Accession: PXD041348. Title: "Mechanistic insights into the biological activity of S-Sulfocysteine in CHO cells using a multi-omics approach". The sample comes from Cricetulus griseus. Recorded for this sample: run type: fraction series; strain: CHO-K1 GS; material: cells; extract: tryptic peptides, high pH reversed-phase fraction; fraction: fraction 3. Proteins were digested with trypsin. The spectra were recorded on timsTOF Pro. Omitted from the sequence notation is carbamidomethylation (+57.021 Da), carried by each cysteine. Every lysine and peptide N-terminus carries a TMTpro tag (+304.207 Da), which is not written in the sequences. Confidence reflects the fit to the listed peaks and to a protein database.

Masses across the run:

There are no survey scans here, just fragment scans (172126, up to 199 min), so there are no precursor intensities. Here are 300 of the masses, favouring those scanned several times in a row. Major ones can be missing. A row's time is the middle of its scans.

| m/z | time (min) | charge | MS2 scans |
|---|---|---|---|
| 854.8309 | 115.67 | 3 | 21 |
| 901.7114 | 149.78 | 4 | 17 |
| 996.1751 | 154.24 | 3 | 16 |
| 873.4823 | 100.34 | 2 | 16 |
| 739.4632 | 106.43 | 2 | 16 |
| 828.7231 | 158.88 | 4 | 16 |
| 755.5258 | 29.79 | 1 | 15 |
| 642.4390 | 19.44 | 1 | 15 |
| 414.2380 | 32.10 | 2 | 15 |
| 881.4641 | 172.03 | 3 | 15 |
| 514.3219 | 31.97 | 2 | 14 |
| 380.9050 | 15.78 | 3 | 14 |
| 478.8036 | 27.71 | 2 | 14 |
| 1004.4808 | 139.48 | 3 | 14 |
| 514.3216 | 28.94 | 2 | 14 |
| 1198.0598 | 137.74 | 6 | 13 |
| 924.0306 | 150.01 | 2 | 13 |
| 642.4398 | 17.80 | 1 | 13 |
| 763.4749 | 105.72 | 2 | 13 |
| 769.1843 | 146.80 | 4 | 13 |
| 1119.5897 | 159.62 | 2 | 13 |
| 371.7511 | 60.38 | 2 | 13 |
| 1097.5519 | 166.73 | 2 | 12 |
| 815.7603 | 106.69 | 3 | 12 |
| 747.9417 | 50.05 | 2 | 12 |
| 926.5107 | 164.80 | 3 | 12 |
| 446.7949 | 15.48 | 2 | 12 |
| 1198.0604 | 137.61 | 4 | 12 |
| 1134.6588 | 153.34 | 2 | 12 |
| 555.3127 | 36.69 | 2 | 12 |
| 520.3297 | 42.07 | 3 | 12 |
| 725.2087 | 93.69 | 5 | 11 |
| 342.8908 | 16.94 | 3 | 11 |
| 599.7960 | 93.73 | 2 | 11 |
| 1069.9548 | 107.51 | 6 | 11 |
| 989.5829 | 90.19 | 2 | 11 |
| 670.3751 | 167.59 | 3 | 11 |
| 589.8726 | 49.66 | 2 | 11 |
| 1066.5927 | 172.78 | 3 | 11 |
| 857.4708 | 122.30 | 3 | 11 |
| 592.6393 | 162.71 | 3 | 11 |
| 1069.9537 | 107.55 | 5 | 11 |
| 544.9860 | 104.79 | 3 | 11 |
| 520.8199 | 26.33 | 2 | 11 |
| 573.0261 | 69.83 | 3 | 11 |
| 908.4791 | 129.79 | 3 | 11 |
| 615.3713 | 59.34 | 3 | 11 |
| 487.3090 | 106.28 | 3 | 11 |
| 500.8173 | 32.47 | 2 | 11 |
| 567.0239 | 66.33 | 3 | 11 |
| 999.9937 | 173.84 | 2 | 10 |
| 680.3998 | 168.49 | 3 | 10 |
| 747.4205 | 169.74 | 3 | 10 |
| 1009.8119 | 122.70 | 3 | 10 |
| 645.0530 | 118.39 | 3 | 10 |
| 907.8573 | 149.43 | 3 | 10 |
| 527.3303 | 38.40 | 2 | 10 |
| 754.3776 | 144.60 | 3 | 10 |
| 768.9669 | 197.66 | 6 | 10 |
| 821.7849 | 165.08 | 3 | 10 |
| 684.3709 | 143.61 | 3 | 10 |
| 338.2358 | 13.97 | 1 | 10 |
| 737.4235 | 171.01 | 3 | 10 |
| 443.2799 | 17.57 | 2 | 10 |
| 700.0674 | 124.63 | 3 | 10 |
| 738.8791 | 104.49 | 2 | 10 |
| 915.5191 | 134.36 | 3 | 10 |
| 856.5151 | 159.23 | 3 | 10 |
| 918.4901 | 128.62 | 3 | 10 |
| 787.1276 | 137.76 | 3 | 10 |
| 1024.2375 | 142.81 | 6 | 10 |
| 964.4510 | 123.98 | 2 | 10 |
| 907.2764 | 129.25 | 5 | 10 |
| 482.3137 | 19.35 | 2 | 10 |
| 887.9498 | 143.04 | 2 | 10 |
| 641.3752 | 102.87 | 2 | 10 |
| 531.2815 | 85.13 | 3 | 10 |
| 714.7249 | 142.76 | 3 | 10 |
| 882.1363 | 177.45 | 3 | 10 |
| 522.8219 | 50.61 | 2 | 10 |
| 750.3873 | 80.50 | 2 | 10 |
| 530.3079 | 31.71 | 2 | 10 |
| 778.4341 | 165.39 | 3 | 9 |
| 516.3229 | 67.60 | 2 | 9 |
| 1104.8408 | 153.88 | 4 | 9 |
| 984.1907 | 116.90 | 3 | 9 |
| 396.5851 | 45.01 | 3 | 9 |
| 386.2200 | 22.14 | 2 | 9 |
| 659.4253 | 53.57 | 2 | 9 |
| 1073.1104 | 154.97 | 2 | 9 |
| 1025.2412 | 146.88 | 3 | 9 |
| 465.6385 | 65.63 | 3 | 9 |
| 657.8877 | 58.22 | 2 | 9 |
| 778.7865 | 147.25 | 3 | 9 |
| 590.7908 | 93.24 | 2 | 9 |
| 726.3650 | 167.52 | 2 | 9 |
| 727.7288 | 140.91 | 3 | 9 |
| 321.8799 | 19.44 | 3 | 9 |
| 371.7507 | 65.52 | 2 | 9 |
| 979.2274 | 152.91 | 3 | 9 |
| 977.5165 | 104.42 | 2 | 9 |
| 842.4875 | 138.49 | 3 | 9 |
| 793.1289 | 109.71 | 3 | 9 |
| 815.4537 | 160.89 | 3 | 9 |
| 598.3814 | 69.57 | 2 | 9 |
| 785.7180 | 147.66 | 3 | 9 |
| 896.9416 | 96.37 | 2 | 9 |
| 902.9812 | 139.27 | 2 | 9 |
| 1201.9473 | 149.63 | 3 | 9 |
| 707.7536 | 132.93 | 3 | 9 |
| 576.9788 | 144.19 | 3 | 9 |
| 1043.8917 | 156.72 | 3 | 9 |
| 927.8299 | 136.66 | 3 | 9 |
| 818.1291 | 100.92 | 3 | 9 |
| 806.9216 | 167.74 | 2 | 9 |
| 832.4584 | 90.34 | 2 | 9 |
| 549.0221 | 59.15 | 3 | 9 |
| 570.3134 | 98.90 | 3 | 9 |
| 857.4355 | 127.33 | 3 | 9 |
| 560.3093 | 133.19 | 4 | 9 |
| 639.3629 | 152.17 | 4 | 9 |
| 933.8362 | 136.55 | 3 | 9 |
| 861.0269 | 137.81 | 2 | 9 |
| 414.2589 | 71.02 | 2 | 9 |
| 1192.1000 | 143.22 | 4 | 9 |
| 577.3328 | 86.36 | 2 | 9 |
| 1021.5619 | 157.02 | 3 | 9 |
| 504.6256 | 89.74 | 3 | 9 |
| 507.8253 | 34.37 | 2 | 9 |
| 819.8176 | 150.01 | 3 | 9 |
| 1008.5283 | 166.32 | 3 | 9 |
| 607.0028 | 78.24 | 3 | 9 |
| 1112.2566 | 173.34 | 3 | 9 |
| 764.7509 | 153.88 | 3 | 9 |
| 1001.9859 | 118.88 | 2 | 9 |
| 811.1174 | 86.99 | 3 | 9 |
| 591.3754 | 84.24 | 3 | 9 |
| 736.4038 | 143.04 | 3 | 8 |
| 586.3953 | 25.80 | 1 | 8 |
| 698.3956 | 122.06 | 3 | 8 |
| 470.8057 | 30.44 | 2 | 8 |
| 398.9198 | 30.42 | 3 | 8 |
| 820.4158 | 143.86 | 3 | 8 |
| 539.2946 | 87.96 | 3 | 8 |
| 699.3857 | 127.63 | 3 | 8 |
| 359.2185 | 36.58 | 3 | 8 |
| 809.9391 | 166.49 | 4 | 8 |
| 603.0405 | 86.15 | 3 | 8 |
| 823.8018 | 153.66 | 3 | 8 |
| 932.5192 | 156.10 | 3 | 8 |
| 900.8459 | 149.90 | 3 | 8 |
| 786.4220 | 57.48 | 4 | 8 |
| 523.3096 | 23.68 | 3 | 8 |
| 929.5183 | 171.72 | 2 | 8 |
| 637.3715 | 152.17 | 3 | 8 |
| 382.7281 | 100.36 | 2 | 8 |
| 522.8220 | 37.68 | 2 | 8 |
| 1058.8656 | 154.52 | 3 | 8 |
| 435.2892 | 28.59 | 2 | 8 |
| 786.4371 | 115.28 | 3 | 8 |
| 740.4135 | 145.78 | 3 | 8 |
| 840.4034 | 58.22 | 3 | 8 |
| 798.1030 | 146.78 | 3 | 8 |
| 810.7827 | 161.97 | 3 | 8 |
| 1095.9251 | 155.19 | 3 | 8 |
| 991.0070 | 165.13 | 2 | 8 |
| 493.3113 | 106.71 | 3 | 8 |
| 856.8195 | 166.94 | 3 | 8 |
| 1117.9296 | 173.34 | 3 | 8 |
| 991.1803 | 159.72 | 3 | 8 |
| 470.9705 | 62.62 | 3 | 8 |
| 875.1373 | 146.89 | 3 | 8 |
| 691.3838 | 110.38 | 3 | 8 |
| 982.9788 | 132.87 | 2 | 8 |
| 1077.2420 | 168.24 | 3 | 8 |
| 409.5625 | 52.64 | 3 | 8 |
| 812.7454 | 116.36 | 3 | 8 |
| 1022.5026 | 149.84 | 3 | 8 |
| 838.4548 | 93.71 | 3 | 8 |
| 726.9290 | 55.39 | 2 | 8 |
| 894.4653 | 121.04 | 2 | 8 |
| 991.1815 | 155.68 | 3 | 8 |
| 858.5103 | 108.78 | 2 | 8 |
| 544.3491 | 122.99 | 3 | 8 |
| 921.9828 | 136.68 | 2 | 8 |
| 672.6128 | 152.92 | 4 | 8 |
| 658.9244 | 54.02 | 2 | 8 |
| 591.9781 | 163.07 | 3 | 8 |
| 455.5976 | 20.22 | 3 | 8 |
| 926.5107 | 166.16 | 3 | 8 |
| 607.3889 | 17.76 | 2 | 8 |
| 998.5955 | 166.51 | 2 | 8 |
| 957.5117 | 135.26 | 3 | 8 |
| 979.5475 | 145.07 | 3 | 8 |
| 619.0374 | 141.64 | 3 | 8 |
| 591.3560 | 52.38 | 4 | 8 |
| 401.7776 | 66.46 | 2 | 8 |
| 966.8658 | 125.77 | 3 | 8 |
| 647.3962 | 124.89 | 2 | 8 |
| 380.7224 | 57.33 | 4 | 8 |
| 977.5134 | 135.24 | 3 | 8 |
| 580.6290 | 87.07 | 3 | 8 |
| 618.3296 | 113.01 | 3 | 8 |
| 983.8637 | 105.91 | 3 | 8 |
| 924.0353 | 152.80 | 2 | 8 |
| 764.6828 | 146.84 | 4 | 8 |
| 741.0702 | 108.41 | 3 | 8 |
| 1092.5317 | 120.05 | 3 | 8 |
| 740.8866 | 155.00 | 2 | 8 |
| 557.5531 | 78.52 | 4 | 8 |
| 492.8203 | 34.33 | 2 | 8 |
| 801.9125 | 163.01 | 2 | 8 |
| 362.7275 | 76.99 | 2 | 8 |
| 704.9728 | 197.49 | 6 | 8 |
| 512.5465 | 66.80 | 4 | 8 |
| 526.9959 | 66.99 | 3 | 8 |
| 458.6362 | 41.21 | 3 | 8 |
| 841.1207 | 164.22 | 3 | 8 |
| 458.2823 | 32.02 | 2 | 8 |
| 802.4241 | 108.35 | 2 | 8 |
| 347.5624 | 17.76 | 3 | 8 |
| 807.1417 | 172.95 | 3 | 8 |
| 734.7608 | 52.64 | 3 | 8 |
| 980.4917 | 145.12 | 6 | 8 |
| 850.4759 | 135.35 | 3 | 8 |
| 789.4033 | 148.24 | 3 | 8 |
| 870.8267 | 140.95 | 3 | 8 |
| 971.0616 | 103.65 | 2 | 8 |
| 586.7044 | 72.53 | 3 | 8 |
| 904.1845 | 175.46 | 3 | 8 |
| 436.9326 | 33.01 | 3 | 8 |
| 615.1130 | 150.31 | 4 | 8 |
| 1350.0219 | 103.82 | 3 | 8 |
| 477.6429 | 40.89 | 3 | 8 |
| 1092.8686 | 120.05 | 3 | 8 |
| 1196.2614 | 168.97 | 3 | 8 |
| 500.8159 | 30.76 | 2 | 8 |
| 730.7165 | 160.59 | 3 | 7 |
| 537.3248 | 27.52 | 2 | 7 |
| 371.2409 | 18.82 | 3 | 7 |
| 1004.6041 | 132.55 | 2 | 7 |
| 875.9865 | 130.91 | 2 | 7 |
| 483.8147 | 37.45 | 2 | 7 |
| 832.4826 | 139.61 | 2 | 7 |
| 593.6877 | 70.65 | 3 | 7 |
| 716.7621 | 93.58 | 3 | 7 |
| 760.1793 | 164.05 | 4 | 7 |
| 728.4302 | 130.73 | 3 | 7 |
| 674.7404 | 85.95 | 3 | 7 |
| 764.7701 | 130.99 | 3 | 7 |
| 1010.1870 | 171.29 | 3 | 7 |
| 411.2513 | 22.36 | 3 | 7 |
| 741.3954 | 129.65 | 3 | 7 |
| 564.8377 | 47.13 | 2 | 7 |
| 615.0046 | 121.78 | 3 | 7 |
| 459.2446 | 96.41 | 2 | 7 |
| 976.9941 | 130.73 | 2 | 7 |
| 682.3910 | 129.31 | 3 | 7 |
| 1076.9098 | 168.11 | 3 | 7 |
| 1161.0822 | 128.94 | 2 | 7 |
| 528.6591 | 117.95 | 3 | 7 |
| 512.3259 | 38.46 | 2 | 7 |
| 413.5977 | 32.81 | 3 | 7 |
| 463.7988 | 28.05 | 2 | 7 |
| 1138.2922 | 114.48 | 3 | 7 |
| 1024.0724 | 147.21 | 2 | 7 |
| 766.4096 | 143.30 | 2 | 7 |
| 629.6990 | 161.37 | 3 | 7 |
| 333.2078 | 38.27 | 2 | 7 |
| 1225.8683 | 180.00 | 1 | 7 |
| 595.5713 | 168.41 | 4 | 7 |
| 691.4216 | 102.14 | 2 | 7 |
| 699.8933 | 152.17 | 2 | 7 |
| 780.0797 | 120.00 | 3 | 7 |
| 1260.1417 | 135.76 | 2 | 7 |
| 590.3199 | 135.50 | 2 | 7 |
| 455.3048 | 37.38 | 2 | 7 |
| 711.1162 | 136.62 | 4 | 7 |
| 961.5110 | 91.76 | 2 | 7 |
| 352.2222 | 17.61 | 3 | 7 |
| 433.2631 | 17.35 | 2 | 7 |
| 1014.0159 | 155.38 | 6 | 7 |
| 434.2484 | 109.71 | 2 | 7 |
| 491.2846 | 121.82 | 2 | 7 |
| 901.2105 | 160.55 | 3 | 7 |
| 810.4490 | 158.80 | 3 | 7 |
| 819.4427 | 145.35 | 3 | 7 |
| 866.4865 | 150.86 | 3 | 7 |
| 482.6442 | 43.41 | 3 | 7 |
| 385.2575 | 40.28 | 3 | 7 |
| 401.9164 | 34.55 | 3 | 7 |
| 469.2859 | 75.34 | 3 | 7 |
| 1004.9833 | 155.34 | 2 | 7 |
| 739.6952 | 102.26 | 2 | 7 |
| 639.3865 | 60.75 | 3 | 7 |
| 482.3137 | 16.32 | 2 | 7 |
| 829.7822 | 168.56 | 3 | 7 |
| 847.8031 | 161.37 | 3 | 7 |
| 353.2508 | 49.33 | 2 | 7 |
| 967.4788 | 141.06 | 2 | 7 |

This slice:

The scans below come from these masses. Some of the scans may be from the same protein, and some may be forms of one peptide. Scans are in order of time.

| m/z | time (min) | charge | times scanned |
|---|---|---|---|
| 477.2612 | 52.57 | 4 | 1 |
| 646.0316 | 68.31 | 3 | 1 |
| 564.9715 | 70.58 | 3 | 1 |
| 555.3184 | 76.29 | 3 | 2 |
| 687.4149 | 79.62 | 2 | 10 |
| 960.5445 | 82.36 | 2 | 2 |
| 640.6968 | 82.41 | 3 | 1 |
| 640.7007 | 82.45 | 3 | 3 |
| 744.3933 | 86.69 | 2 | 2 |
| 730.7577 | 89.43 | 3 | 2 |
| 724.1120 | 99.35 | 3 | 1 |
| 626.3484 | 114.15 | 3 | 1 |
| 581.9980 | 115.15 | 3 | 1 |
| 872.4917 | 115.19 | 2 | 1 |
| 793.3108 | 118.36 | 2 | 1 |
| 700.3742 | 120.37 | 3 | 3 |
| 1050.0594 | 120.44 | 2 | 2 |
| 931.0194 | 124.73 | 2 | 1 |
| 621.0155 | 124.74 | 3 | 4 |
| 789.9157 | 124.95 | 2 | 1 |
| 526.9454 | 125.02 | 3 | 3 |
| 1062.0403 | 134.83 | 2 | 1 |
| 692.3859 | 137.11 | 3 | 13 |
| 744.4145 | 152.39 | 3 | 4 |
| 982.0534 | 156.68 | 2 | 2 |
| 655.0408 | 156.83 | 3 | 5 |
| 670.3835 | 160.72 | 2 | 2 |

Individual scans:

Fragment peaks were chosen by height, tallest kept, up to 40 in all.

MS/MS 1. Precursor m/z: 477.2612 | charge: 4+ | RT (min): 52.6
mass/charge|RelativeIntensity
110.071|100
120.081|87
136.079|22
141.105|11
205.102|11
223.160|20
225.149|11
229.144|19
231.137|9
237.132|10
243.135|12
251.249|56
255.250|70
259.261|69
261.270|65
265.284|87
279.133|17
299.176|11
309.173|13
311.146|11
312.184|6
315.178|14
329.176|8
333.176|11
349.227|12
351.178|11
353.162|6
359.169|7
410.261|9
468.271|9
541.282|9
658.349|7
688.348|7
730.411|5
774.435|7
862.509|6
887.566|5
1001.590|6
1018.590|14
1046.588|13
Putative peptide: GRLESAQATFQTHR, probability 0.90
Source protein: ADP-ribosylation factor interacting protein 2 (Arfip2, G3IDF4)
Fragment assignments: Imm-H (110.07), Imm-F (120.08), a7 (1018.59), b7 (1046.59), y4 (541.28), y5 (688.35), y2 (312.18)

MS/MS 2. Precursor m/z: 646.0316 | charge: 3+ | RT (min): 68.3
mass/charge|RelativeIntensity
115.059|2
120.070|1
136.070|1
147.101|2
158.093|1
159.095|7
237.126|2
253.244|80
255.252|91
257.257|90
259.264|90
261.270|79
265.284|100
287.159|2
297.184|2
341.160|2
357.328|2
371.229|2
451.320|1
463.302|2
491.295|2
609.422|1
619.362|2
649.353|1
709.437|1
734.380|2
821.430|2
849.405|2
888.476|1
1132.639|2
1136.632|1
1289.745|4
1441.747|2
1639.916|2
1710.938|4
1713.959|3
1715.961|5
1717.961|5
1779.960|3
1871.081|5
Putative peptide: WQDDM(+15.99)GKK, probability 0.90
Source protein: Large ribosomal subunit protein uL3 (Rpl3, A0A8C2MUL9)
Fragment assignments: b1 (491.30), b4 (849.41), a1 (463.30), b3 (734.38), y1 (451.32)

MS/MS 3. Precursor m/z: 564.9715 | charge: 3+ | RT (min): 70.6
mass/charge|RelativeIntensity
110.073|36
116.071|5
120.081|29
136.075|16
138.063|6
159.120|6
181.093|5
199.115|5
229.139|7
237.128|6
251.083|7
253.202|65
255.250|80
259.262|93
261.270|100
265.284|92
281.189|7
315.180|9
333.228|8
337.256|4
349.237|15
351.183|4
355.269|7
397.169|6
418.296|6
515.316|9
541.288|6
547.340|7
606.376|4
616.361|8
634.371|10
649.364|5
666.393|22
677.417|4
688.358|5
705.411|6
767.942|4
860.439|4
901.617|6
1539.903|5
Putative peptide: LESAQATFQTHR, probability 0.99
Source protein: ADP-ribosylation factor interacting protein 2 (Arfip2, G3IDF4)
Fragment assignments: Imm-H (110.07), Imm-F (120.08), b3 (634.37), b3-H2O (616.36), b2 (547.34), y4 (541.29), b1 (418.30), b4 (705.41), y5 (688.36), a3 (606.38), y7 (860.44), a4 (677.42)

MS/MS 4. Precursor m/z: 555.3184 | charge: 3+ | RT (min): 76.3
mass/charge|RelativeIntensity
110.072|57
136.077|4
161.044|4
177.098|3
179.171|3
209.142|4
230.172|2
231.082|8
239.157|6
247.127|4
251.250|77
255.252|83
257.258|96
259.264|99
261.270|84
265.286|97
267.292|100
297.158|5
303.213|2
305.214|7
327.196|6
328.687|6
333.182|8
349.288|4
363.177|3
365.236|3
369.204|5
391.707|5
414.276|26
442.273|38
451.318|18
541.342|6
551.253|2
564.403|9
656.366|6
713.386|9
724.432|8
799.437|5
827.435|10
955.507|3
Putative peptide: HVDGNLCIK, probability 0.99
Source protein: Signal recognition particle 9 kDa protein (Srp9, A0A8C2LNB1)
Fragment assignments: Imm-H (110.07), b1 (442.27), a1 (414.28), y1 (451.32), b5 (827.44), y2 (564.40), b4 (713.39), y3 (724.43), whole tag (305.21), b3^2 (328.69), b3 (656.37), b2 (541.34), a5 (799.44)

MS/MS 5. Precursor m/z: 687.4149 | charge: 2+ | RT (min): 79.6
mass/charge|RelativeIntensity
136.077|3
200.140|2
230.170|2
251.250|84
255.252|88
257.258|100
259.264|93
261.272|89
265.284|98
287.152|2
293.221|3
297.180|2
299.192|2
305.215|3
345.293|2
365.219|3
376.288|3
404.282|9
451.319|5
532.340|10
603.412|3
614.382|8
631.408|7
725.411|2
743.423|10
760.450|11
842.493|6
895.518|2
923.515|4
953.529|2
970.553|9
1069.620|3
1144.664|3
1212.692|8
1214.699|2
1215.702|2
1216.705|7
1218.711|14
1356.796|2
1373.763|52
Putative peptide: no peptide assigned

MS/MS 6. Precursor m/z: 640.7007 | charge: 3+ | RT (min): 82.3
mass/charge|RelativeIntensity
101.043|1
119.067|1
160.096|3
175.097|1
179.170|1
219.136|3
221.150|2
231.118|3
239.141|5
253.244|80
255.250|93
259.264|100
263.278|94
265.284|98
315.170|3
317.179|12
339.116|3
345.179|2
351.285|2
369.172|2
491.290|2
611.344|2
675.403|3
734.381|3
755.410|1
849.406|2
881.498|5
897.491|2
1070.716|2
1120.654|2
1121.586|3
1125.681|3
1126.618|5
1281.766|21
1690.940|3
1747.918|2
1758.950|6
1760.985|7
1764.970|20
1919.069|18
Relative to scan 2, the neutral mass is about 15.99 Da lighter. The peaks in common include scan 2's b1, b3 and b4.
Putative peptide: WQDDMGKK, probability 0.90
Source protein: Large ribosomal subunit protein uL3 (Rpl3, A0A8C2MUL9)
Fragment assignments: b3 (734.38), b1 (491.29), b4 (849.41)

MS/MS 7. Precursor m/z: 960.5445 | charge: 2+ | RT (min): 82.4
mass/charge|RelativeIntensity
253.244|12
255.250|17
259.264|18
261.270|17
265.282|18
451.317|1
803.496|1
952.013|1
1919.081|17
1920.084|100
Putative peptide: WQDDMGKK, probability 0.60; alternatively anything else, probability 0.40
Source protein: Large ribosomal subunit protein uL3 (Rpl3, A0A8C2MUL9), if the peptide is right
Fragment assignments: parent (1920.08), y1 (451.32), parent-NH3^2 (952.01)

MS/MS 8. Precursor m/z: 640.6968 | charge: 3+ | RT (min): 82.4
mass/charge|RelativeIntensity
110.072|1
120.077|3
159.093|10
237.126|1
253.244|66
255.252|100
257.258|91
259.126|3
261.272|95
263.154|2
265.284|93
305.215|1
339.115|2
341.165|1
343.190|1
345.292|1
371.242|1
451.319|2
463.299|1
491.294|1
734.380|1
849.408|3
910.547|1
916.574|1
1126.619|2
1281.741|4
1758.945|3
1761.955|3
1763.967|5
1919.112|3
Same precursor as scan 6 and at about the same time. Shared peaks include scan 6's b1, b3 and b4.
Putative peptide: WQDDMGKK, probability 0.90
Source protein: Large ribosomal subunit protein uL3 (Rpl3, A0A8C2MUL9)
Fragment assignments: Imm-W (159.09), b4 (849.41), y1 (451.32), b3 (734.38), a1 (463.30), whole tag (305.22), b1 (491.29)

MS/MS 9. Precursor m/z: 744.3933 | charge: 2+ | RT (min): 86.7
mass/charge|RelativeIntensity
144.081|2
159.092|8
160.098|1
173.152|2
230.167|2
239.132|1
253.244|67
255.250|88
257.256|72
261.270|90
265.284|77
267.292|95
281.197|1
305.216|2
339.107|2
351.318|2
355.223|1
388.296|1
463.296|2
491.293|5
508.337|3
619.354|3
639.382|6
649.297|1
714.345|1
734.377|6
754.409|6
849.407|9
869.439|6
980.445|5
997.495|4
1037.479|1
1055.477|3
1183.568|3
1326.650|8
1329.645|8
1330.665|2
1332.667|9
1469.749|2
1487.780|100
Relative to scan 8, this peptide measures about 432.30 Da lighter. Shared peaks include scan 8's b1, b3 and b4.
Putative peptide: WQDDMGK, probability 0.90
Source protein: Large ribosomal subunit protein uL3 (Rpl3, A0A8C2MUL9)
Fragment assignments: parent (1487.78), b4 (849.41), Imm-W (159.09), y3 (639.38), y5 (869.44), y4 (754.41), b3 (734.38), b1 (491.29), b5 (980.45), y6 (997.50), y2 (508.34), b2 (619.35), a1 (463.30), whole tag (305.22), b6 (1037.48)

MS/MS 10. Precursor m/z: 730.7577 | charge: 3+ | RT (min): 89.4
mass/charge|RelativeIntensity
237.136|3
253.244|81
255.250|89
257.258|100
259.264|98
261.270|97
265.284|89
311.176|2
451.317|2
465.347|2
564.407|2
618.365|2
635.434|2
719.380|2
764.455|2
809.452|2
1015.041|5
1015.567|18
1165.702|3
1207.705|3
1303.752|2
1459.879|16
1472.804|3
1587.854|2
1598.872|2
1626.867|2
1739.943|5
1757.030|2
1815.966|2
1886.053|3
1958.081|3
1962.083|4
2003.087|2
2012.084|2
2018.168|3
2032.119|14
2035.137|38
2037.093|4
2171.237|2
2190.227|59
Putative peptide: EAIKDCTEALK, probability 0.90
Source protein: Mitochondrial import receptor subunit TOM34 (Tomm34, A0A3L7HDR5)
Fragment assignments: b10 (1739.94), b5 (1165.70), y1 (451.32), b9 (1626.87), y10 (1757.03), y2 (564.41), a9 (1598.87), y3 (635.43)

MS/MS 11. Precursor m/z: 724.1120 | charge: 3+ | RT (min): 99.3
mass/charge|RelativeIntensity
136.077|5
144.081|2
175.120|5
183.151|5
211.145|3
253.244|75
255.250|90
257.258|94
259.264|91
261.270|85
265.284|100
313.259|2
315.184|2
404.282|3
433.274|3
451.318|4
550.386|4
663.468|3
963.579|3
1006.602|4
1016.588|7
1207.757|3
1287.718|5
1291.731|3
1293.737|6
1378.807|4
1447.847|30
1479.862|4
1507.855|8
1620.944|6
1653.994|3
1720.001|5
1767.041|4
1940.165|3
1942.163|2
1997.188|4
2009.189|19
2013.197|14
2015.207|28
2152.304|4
Putative peptide: VLKEEGNELVK, probability 0.90
Source protein: Mitochondrial import receptor subunit TOM34 (Tomm34, A0A3L7HDR5)
Fragment assignments: b8 (1507.86), b9 (1620.94), b10 (1720.00), y1 (451.32), a8 (1479.86), y10 (1767.04), y2 (550.39), b7 (1378.81), b1 (404.28), y6 (963.58), y3 (663.47), b5 (1207.76)

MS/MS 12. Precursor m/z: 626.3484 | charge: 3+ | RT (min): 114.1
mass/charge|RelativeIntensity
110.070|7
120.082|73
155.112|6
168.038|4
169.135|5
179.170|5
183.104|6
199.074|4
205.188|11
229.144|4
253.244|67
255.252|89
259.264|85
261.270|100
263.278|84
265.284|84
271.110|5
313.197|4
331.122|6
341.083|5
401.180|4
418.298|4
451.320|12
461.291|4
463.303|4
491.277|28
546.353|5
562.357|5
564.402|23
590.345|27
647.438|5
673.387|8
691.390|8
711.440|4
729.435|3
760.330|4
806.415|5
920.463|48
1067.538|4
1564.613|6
Putative peptide: GEVTNDFVM(+15.99)LK, probability 0.99
Source protein: Large ribosomal subunit protein uL3 (Rpl3, A0A8C2MUL9)
Fragment assignments: Imm-F (120.08), b6 (920.46), b2 (491.28), b3 (590.35), y2 (564.40), y1 (451.32), b4-H2O (673.39), b4 (691.39), int TND (331.12), y3-CH4SO (647.44), a3 (562.36), y3 (711.44), b7 (1067.54)

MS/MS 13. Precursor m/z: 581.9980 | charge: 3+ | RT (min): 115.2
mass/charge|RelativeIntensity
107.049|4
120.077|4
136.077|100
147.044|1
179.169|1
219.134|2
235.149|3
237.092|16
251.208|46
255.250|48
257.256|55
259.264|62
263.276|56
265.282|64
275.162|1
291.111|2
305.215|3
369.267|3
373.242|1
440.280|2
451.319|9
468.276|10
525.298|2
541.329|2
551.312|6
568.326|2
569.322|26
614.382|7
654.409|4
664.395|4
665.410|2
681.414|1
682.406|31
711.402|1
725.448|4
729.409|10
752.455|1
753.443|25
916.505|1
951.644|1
Putative peptide: YTLAYVDYK, probability 0.99
Source protein: Mitochondrial import receptor subunit TOM34 (Tomm34, A0A3L7HDR5)
Fragment assignments: Imm-Y (136.08), b3 (682.41), b2 (569.32), b4 (753.44), y3 (729.41), b1 (468.28), y1 (451.32), y2 (614.38), b2-H2O (551.31), a3 (654.41), b3-H2O (664.40), a4 (725.45), whole tag (305.22), a1 (440.28), a2 (541.33), b5 (916.51), y3-H2O (711.40)

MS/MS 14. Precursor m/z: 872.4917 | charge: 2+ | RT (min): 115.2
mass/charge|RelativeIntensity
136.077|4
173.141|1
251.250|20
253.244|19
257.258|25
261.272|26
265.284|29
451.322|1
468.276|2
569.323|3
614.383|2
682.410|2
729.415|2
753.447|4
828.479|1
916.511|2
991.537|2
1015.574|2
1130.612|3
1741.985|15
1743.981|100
Same neutral mass as scan 13, in a different charge state and at about the same time. The peaks in common include scan 13's b1, b2, b3, b4, b5, y1, y2 and y3.
Putative peptide: YTLAYVDYK, probability 0.90
Source protein: Mitochondrial import receptor subunit TOM34 (Tomm34, A0A3L7HDR5)
Fragment assignments: parent (1743.98), Imm-Y (136.08), b4 (753.45), b2 (569.32), b7 (1130.61), y2 (614.38), b3 (682.41), y5 (991.54), y3 (729.42), b1 (468.28), b6 (1015.57), b5 (916.51), y4 (828.48), y1 (451.32)

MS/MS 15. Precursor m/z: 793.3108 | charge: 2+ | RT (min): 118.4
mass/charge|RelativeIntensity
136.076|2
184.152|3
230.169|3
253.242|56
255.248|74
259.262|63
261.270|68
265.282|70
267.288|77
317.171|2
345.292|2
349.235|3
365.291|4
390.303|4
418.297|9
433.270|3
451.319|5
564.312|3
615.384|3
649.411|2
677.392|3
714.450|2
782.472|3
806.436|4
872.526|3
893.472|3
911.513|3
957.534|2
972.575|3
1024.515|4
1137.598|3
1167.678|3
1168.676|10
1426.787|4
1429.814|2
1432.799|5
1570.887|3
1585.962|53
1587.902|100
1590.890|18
Putative peptide: no peptide assigned

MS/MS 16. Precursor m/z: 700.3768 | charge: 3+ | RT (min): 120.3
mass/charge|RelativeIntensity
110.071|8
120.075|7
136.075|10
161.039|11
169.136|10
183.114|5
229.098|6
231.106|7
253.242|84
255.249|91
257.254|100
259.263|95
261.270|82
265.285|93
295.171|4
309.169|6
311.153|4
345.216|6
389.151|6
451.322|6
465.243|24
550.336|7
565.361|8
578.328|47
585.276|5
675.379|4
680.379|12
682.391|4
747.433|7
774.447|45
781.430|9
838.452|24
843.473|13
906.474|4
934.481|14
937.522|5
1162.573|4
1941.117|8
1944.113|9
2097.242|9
Putative peptide: CLPVCIDVGTDNK, probability 0.99
Source protein: Malic enzyme (Me2, A0A9J7FCB0)
Fragment assignments: b2 (578.33), b4 (774.45), b1 (465.24), y5 (838.45), b5 (934.48), y3 (680.38), y4 (781.43), y2 (565.36), a2 (550.34), y1 (451.32), y6 (937.52), b3 (675.38), b7 (1162.57)

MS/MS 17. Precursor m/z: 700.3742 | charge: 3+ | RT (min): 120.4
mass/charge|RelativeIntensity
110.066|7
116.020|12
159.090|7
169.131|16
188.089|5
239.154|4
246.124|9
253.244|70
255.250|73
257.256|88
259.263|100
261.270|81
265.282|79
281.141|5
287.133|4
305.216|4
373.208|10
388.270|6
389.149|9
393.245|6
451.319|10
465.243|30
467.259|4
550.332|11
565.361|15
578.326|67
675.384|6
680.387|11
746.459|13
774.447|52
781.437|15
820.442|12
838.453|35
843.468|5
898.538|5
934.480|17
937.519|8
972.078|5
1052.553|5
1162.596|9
Same precursor as scan 16 and at about the same time. The peaks in common include that scan's b5, b7, y1, y2, y3, y4, y5 and y6.
Putative peptide: CLPVCIDVGTDNK, probability 0.99
Source protein: Malic enzyme (Me2, A0A9J7FCB0)
Fragment assignments: b2 (578.33), b4 (774.45), y5 (838.45), b1 (465.24), b5 (934.48), y2 (565.36), y4 (781.44), y5-H2O (820.44), a2 (550.33), y3 (680.39), y1 (451.32), b7 (1162.60), int CID (389.15), y6 (937.52), b3 (675.38), y7 (1052.55), whole tag (305.22)

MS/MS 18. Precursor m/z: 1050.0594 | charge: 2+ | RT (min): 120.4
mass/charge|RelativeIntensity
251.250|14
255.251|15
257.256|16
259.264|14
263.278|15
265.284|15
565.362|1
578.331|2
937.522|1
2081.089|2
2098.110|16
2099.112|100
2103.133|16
The same neutral mass as scan 17, in a different charge state and at about the same time. The peaks in common include scan 17's b2, y2 and y6.
Putative peptide: CLPVCIDVGTDNK, probability 0.90
Source protein: Malic enzyme (Me2, A0A9J7FCB0)
Fragment assignments: parent (2099.11), b2 (578.33), y2 (565.36), y6 (937.52)

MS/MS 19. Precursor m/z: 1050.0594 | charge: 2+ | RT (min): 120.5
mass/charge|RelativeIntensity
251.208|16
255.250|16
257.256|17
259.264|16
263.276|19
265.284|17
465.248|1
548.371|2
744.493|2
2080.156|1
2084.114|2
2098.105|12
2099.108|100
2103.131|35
Putative peptide: CLPVCIDVGTDNK, probability 0.60; alternatively anything else, probability 0.40
Source protein: Malic enzyme (Me2, A0A9J7FCB0), if the peptide is right
Fragment assignments: parent (2099.11), b1 (465.25)

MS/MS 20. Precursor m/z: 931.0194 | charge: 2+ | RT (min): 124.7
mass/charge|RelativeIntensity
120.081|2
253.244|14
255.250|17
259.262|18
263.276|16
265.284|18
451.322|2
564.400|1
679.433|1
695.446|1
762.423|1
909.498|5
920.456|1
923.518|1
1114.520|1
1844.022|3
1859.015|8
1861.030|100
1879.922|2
Compared with scan 12, the neutral mass is about 16.00 Da lighter. Recurring here: that scan's b6, y1 and y2. Moved by the same mass: that scan's y3 to 695.45.
Putative peptide: GEVTNDFVMLK, probability 0.85; alternatively anything else, probability 0.15
Source protein: Large ribosomal subunit protein uL3 (Rpl3, A0A8C2MUL9)
Fragment assignments: parent (1861.03), Imm-F (120.08), y1 (451.32), b6 (920.46), y3 (695.45), y2 (564.40)

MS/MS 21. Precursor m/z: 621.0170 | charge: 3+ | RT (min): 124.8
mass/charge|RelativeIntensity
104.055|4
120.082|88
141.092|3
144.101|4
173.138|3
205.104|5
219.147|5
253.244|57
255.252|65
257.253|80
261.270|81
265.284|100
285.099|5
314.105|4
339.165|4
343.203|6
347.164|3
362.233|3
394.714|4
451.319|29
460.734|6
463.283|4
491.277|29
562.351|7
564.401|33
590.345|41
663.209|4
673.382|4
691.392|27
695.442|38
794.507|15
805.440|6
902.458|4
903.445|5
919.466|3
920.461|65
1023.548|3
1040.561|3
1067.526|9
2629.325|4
Same neutral mass as scan 20, in a different charge state and at about the same time. The peaks in common include that scan's b6, y1, y2 and y3.
Putative peptide: GEVTNDFVMLK, probability 0.99
Source protein: Large ribosomal subunit protein uL3 (Rpl3, A0A8C2MUL9)
Fragment assignments: Imm-F (120.08), b6 (920.46), b3 (590.35), y3 (695.44), y2 (564.40), b2 (491.28), y1 (451.32), b4 (691.39), y4 (794.51), b7 (1067.53), a3 (562.35), b5 (805.44), b4-H2O (673.38), b6-H2O (902.46), a2 (463.28), b1 (362.23)

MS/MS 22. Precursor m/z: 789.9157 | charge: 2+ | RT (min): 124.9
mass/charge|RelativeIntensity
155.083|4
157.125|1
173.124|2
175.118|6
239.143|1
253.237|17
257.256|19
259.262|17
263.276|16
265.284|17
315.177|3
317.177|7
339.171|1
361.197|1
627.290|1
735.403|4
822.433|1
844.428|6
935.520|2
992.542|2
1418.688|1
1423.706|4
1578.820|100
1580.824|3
Putative peptide: ALMDSLGPEWR, probability 0.90
Source protein: Mitochondrial import receptor subunit TOM34 (Tomm34, A0A3L7HDR5)
Fragment assignments: parent (1578.82), y7 (844.43), y1 (175.12), b4 (735.40), b6 (935.52), b7 (992.54), b5 (822.43), y2 (361.20), y5-NH3 (627.29)

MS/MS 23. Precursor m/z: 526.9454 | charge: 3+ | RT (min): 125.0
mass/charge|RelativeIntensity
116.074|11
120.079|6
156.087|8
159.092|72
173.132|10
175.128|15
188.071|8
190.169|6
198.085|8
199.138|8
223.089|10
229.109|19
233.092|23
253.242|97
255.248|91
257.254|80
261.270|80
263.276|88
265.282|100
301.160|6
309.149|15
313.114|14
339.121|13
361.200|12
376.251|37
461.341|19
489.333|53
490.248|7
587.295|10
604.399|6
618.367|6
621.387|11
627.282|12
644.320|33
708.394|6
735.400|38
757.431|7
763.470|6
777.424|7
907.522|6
Putative peptide: ALMDSLGPEWR, probability 0.99
Source protein: Mitochondrial import receptor subunit TOM34 (Tomm34, A0A3L7HDR5)
Fragment assignments: Imm-W (159.09), b2 (489.33), b4 (735.40), b1 (376.25), y5 (644.32), a2 (461.34), y2 (361.20), y5-NH3 (627.28), y4 (587.30), y3 (490.25)

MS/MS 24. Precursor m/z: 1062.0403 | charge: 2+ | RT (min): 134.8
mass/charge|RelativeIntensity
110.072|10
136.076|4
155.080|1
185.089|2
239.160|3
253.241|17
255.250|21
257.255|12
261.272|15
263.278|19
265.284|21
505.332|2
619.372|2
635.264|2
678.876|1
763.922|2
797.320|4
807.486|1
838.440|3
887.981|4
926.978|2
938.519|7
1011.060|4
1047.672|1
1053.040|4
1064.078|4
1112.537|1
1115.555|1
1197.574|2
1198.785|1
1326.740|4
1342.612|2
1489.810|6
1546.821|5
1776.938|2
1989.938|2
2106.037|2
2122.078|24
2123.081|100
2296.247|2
Putative peptide: SINPLGGFVHYGEVTND, probability 0.85; alternatively anything else, probability 0.15
Source protein: Large ribosomal subunit protein uL3 (Rpl3, A0A8C2MUL9)
Fragment assignments: parent (2123.08), Imm-H (110.07), b11 (1489.81), b12 (1546.82), Imm-Y (136.08), parent-H2O^2 (1053.04), y7 (797.32), b14^2 (887.98), b10 (1326.74), b13^2 (838.44), b2 (505.33), b3 (619.37)

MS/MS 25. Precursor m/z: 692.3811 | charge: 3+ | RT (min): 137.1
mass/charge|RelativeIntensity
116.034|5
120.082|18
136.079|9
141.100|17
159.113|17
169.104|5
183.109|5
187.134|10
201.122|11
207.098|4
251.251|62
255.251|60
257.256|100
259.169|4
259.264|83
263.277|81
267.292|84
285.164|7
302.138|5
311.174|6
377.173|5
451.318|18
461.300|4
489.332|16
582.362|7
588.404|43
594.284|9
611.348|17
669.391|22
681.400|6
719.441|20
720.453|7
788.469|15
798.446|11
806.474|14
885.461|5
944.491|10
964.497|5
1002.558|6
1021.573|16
Putative peptide: CEVPATLFEICK, probability 0.90
Source protein: Component of gems 4 (Glod4, G3HTG6)
Fragment assignments: Imm-F (120.08), y1 (451.32), y2 (611.35), b6-H2O (944.49), b2 (594.28)

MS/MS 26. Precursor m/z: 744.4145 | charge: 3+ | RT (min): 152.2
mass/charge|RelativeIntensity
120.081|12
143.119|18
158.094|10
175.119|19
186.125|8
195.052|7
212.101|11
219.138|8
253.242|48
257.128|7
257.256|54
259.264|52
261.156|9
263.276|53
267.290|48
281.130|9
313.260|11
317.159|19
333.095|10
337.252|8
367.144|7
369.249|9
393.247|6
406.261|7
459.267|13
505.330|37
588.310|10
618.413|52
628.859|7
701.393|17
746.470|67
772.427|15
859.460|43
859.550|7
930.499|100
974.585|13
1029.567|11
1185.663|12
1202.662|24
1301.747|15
Putative peptide: TVLQIDNNVASALEGINR, probability 0.99
Source protein: Mitochondrial import receptor subunit TOM34 (Tomm34, A0A3L7HDR5)
Fragment assignments: y9 (930.50), b4 (746.47), b3 (618.41), y8 (859.46), b2 (505.33), b8 (1202.66), y1 (175.12), y6 (701.39), y7 (772.43), b9 (1301.75), y4 (459.27), b6 (974.59), y10 (1029.57), y1-NH3 (158.09), y5 (588.31), b5 (859.55), b1 (406.26)

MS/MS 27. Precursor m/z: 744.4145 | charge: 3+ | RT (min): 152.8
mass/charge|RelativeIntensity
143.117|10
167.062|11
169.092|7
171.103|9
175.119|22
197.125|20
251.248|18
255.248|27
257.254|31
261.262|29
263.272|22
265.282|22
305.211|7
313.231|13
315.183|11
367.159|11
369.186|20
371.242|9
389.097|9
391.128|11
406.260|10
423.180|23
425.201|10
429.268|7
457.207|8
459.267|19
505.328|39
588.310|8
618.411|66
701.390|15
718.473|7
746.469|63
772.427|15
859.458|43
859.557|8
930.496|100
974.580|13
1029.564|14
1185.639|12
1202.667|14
Same precursor as scan 26. Shared peaks include that scan's y1, y4, y5, y6, y7, y8, y9 and y10.
Putative peptide: TVLQIDNNVASALEGINR, probability 0.99
Source protein: Mitochondrial import receptor subunit TOM34 (Tomm34, A0A3L7HDR5)
Fragment assignments: y9 (930.50), b3 (618.41), b4 (746.47), y8 (859.46), b2 (505.33), y1 (175.12), y4 (459.27), y7 (772.43), y6 (701.39), y10 (1029.56), b8 (1202.67), b6 (974.58), b8-NH3 (1185.64), b1 (406.26), b5 (859.56), y5 (588.31), whole tag (305.21), a4 (718.47)

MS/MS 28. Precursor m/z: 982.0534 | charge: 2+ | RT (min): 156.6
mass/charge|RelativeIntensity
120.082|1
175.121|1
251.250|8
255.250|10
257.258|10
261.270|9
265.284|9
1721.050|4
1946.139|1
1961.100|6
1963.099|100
Putative peptide: SSLTDISSLLQIEPR, probability 0.60; alternatively anything else, probability 0.40
Source protein: Mitochondrial import receptor subunit TOM34 (Tomm34, A0A3L7HDR5), if the peptide is right
Fragment assignments: parent (1963.10), y1 (175.12)

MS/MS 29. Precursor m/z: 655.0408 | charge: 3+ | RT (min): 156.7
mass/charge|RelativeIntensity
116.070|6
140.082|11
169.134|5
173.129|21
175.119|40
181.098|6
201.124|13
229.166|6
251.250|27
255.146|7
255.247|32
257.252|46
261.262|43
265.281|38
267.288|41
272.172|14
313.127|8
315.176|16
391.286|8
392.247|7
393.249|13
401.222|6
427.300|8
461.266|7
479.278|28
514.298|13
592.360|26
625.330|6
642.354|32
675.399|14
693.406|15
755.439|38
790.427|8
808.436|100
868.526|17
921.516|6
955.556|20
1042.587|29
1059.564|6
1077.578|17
Putative peptide: SSLTDISSLLQIEPR, probability 0.99
Source protein: Mitochondrial import receptor subunit TOM34 (Tomm34, A0A3L7HDR5)
Fragment assignments: b5 (808.44), y1 (175.12), y6 (755.44), y5 (642.35), y9 (1042.59), b2 (479.28), b3 (592.36), int SL-CO (173.13), y8 (955.56), b8-H2O (1077.58), y7 (868.53), b4 (693.41), b4-H2O (675.40), y2 (272.17), int SL (201.12), y4 (514.30), b5-H2O (790.43), b1 (392.25), b2-H2O (461.27), y2-NH3 (255.15), y5-NH3 (625.33), b6 (921.52)

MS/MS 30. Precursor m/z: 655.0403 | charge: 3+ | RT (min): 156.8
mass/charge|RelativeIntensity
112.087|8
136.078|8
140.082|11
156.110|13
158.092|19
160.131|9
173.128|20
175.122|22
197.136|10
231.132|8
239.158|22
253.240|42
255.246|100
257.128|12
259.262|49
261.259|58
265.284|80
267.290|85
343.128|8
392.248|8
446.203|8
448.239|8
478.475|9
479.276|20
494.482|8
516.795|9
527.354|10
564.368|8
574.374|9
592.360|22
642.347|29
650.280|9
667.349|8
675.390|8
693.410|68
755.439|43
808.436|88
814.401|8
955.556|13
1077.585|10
The same precursor as scan 29 and at about the same time. Recurring here: that scan's b2, b3, b4, b5, y1, y5, y6 and y8.
Putative peptide: SSLTDISSLLQIEPR, probability 0.99
Source protein: Mitochondrial import receptor subunit TOM34 (Tomm34, A0A3L7HDR5)
Fragment assignments: b5 (808.44), b4 (693.41), y6 (755.44), y5 (642.35), y1 (175.12), b3 (592.36), b2 (479.28), y1-NH3 (158.09), y8 (955.56), b8-H2O (1077.59), b1 (392.25), b4-H2O (675.39), Imm-R-NH3 (112.09), a3 (564.37)

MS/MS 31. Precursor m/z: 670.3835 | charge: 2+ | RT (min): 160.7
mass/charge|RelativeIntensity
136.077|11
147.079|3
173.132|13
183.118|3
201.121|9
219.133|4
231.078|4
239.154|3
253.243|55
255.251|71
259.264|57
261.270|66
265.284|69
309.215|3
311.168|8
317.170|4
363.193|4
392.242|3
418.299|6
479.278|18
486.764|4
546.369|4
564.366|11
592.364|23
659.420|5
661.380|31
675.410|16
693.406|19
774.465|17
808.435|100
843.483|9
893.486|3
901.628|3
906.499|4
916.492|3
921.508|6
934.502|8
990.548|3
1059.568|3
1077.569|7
Against scan 30, this peptide measures about 623.35 Da lighter. Shared peaks include that scan's b1, b2, b3, b4 and b5.
Putative peptide: SSLTDISSLL, probability 0.99
Source protein: Mitochondrial import receptor subunit TOM34 (Tomm34, A0A3L7HDR5)
Fragment assignments: b5 (808.44), parent-H2O^2 (661.38), b3 (592.36), b4 (693.41), b2 (479.28), b4-H2O (675.41), a3 (564.37), y8-H2O (843.48), b8-H2O (1077.57), b6 (921.51), b7-H2O (990.55), b1 (392.24)

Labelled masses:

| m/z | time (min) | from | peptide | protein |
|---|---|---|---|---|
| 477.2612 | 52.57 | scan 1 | GRLESAQATFQTHR | Arfip2 |
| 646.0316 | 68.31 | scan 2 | WQDDM(+15.99)GKK | Rpl3 |
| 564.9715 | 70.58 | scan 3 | LESAQATFQTHR | Arfip2 |
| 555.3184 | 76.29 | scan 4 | HVDGNLCIK | Srp9 |
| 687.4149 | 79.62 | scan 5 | unlabelled | - |
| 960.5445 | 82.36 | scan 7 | WQDDMGKK (uncertain) | Rpl3, if the peptide is right |
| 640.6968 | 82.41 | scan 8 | WQDDMGKK | Rpl3 |
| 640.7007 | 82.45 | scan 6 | WQDDMGKK | Rpl3 |
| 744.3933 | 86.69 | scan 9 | WQDDMGK | Rpl3 |
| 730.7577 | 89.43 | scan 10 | EAIKDCTEALK | Tomm34 |
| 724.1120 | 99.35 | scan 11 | VLKEEGNELVK | Tomm34 |
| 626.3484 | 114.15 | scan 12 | GEVTNDFVM(+15.99)LK | Rpl3 |
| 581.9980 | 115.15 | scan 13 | YTLAYVDYK | Tomm34 |
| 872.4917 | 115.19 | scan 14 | YTLAYVDYK | Tomm34 |
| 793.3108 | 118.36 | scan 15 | unlabelled | - |
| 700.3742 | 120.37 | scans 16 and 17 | CLPVCIDVGTDNK | Me2 |
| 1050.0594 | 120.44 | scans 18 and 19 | CLPVCIDVGTDNK | Me2 |
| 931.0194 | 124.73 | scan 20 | GEVTNDFVMLK | Rpl3 |
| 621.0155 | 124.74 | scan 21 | GEVTNDFVMLK | Rpl3 |
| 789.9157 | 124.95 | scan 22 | ALMDSLGPEWR | Tomm34 |
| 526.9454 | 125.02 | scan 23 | ALMDSLGPEWR | Tomm34 |
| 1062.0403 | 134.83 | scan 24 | SINPLGGFVHYGEVTND | Rpl3 |
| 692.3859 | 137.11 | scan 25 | CEVPATLFEICK | Glod4 |
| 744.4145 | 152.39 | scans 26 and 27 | TVLQIDNNVASALEGINR | Tomm34 |
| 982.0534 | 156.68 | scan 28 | SSLTDISSLLQIEPR (uncertain) | Tomm34, if the peptide is right |
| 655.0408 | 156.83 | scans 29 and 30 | SSLTDISSLLQIEPR | Tomm34 |
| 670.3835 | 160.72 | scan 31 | SSLTDISSLL | Tomm34 |

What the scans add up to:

- Scans 1 and 3: 2 peptides of ADP-ribosylation factor interacting protein 2 (Arfip2, G3IDF4). These scans cover residues 256-269 of its 341 residues.
- Scans 2, 6, 8, 9, 12, 20, 21 and 24: 4 peptides of Large ribosomal subunit protein uL3 (Rpl3, A0A8C2MUL9). These scans cover residues 138-145 and 314-335 of its 404 residues. Scan 7 may belong here too.
- Scans 10, 11, 13, 14, 22, 23, 26, 27, 29, 30 and 31: 7 peptides of Mitochondrial import receptor subunit TOM34 (Tomm34, A0A3L7HDR5). These scans cover residues 101-127, 131-141, 193-203, 243-253 and 277-291 of its 307 residues. Scan 28 may belong here too.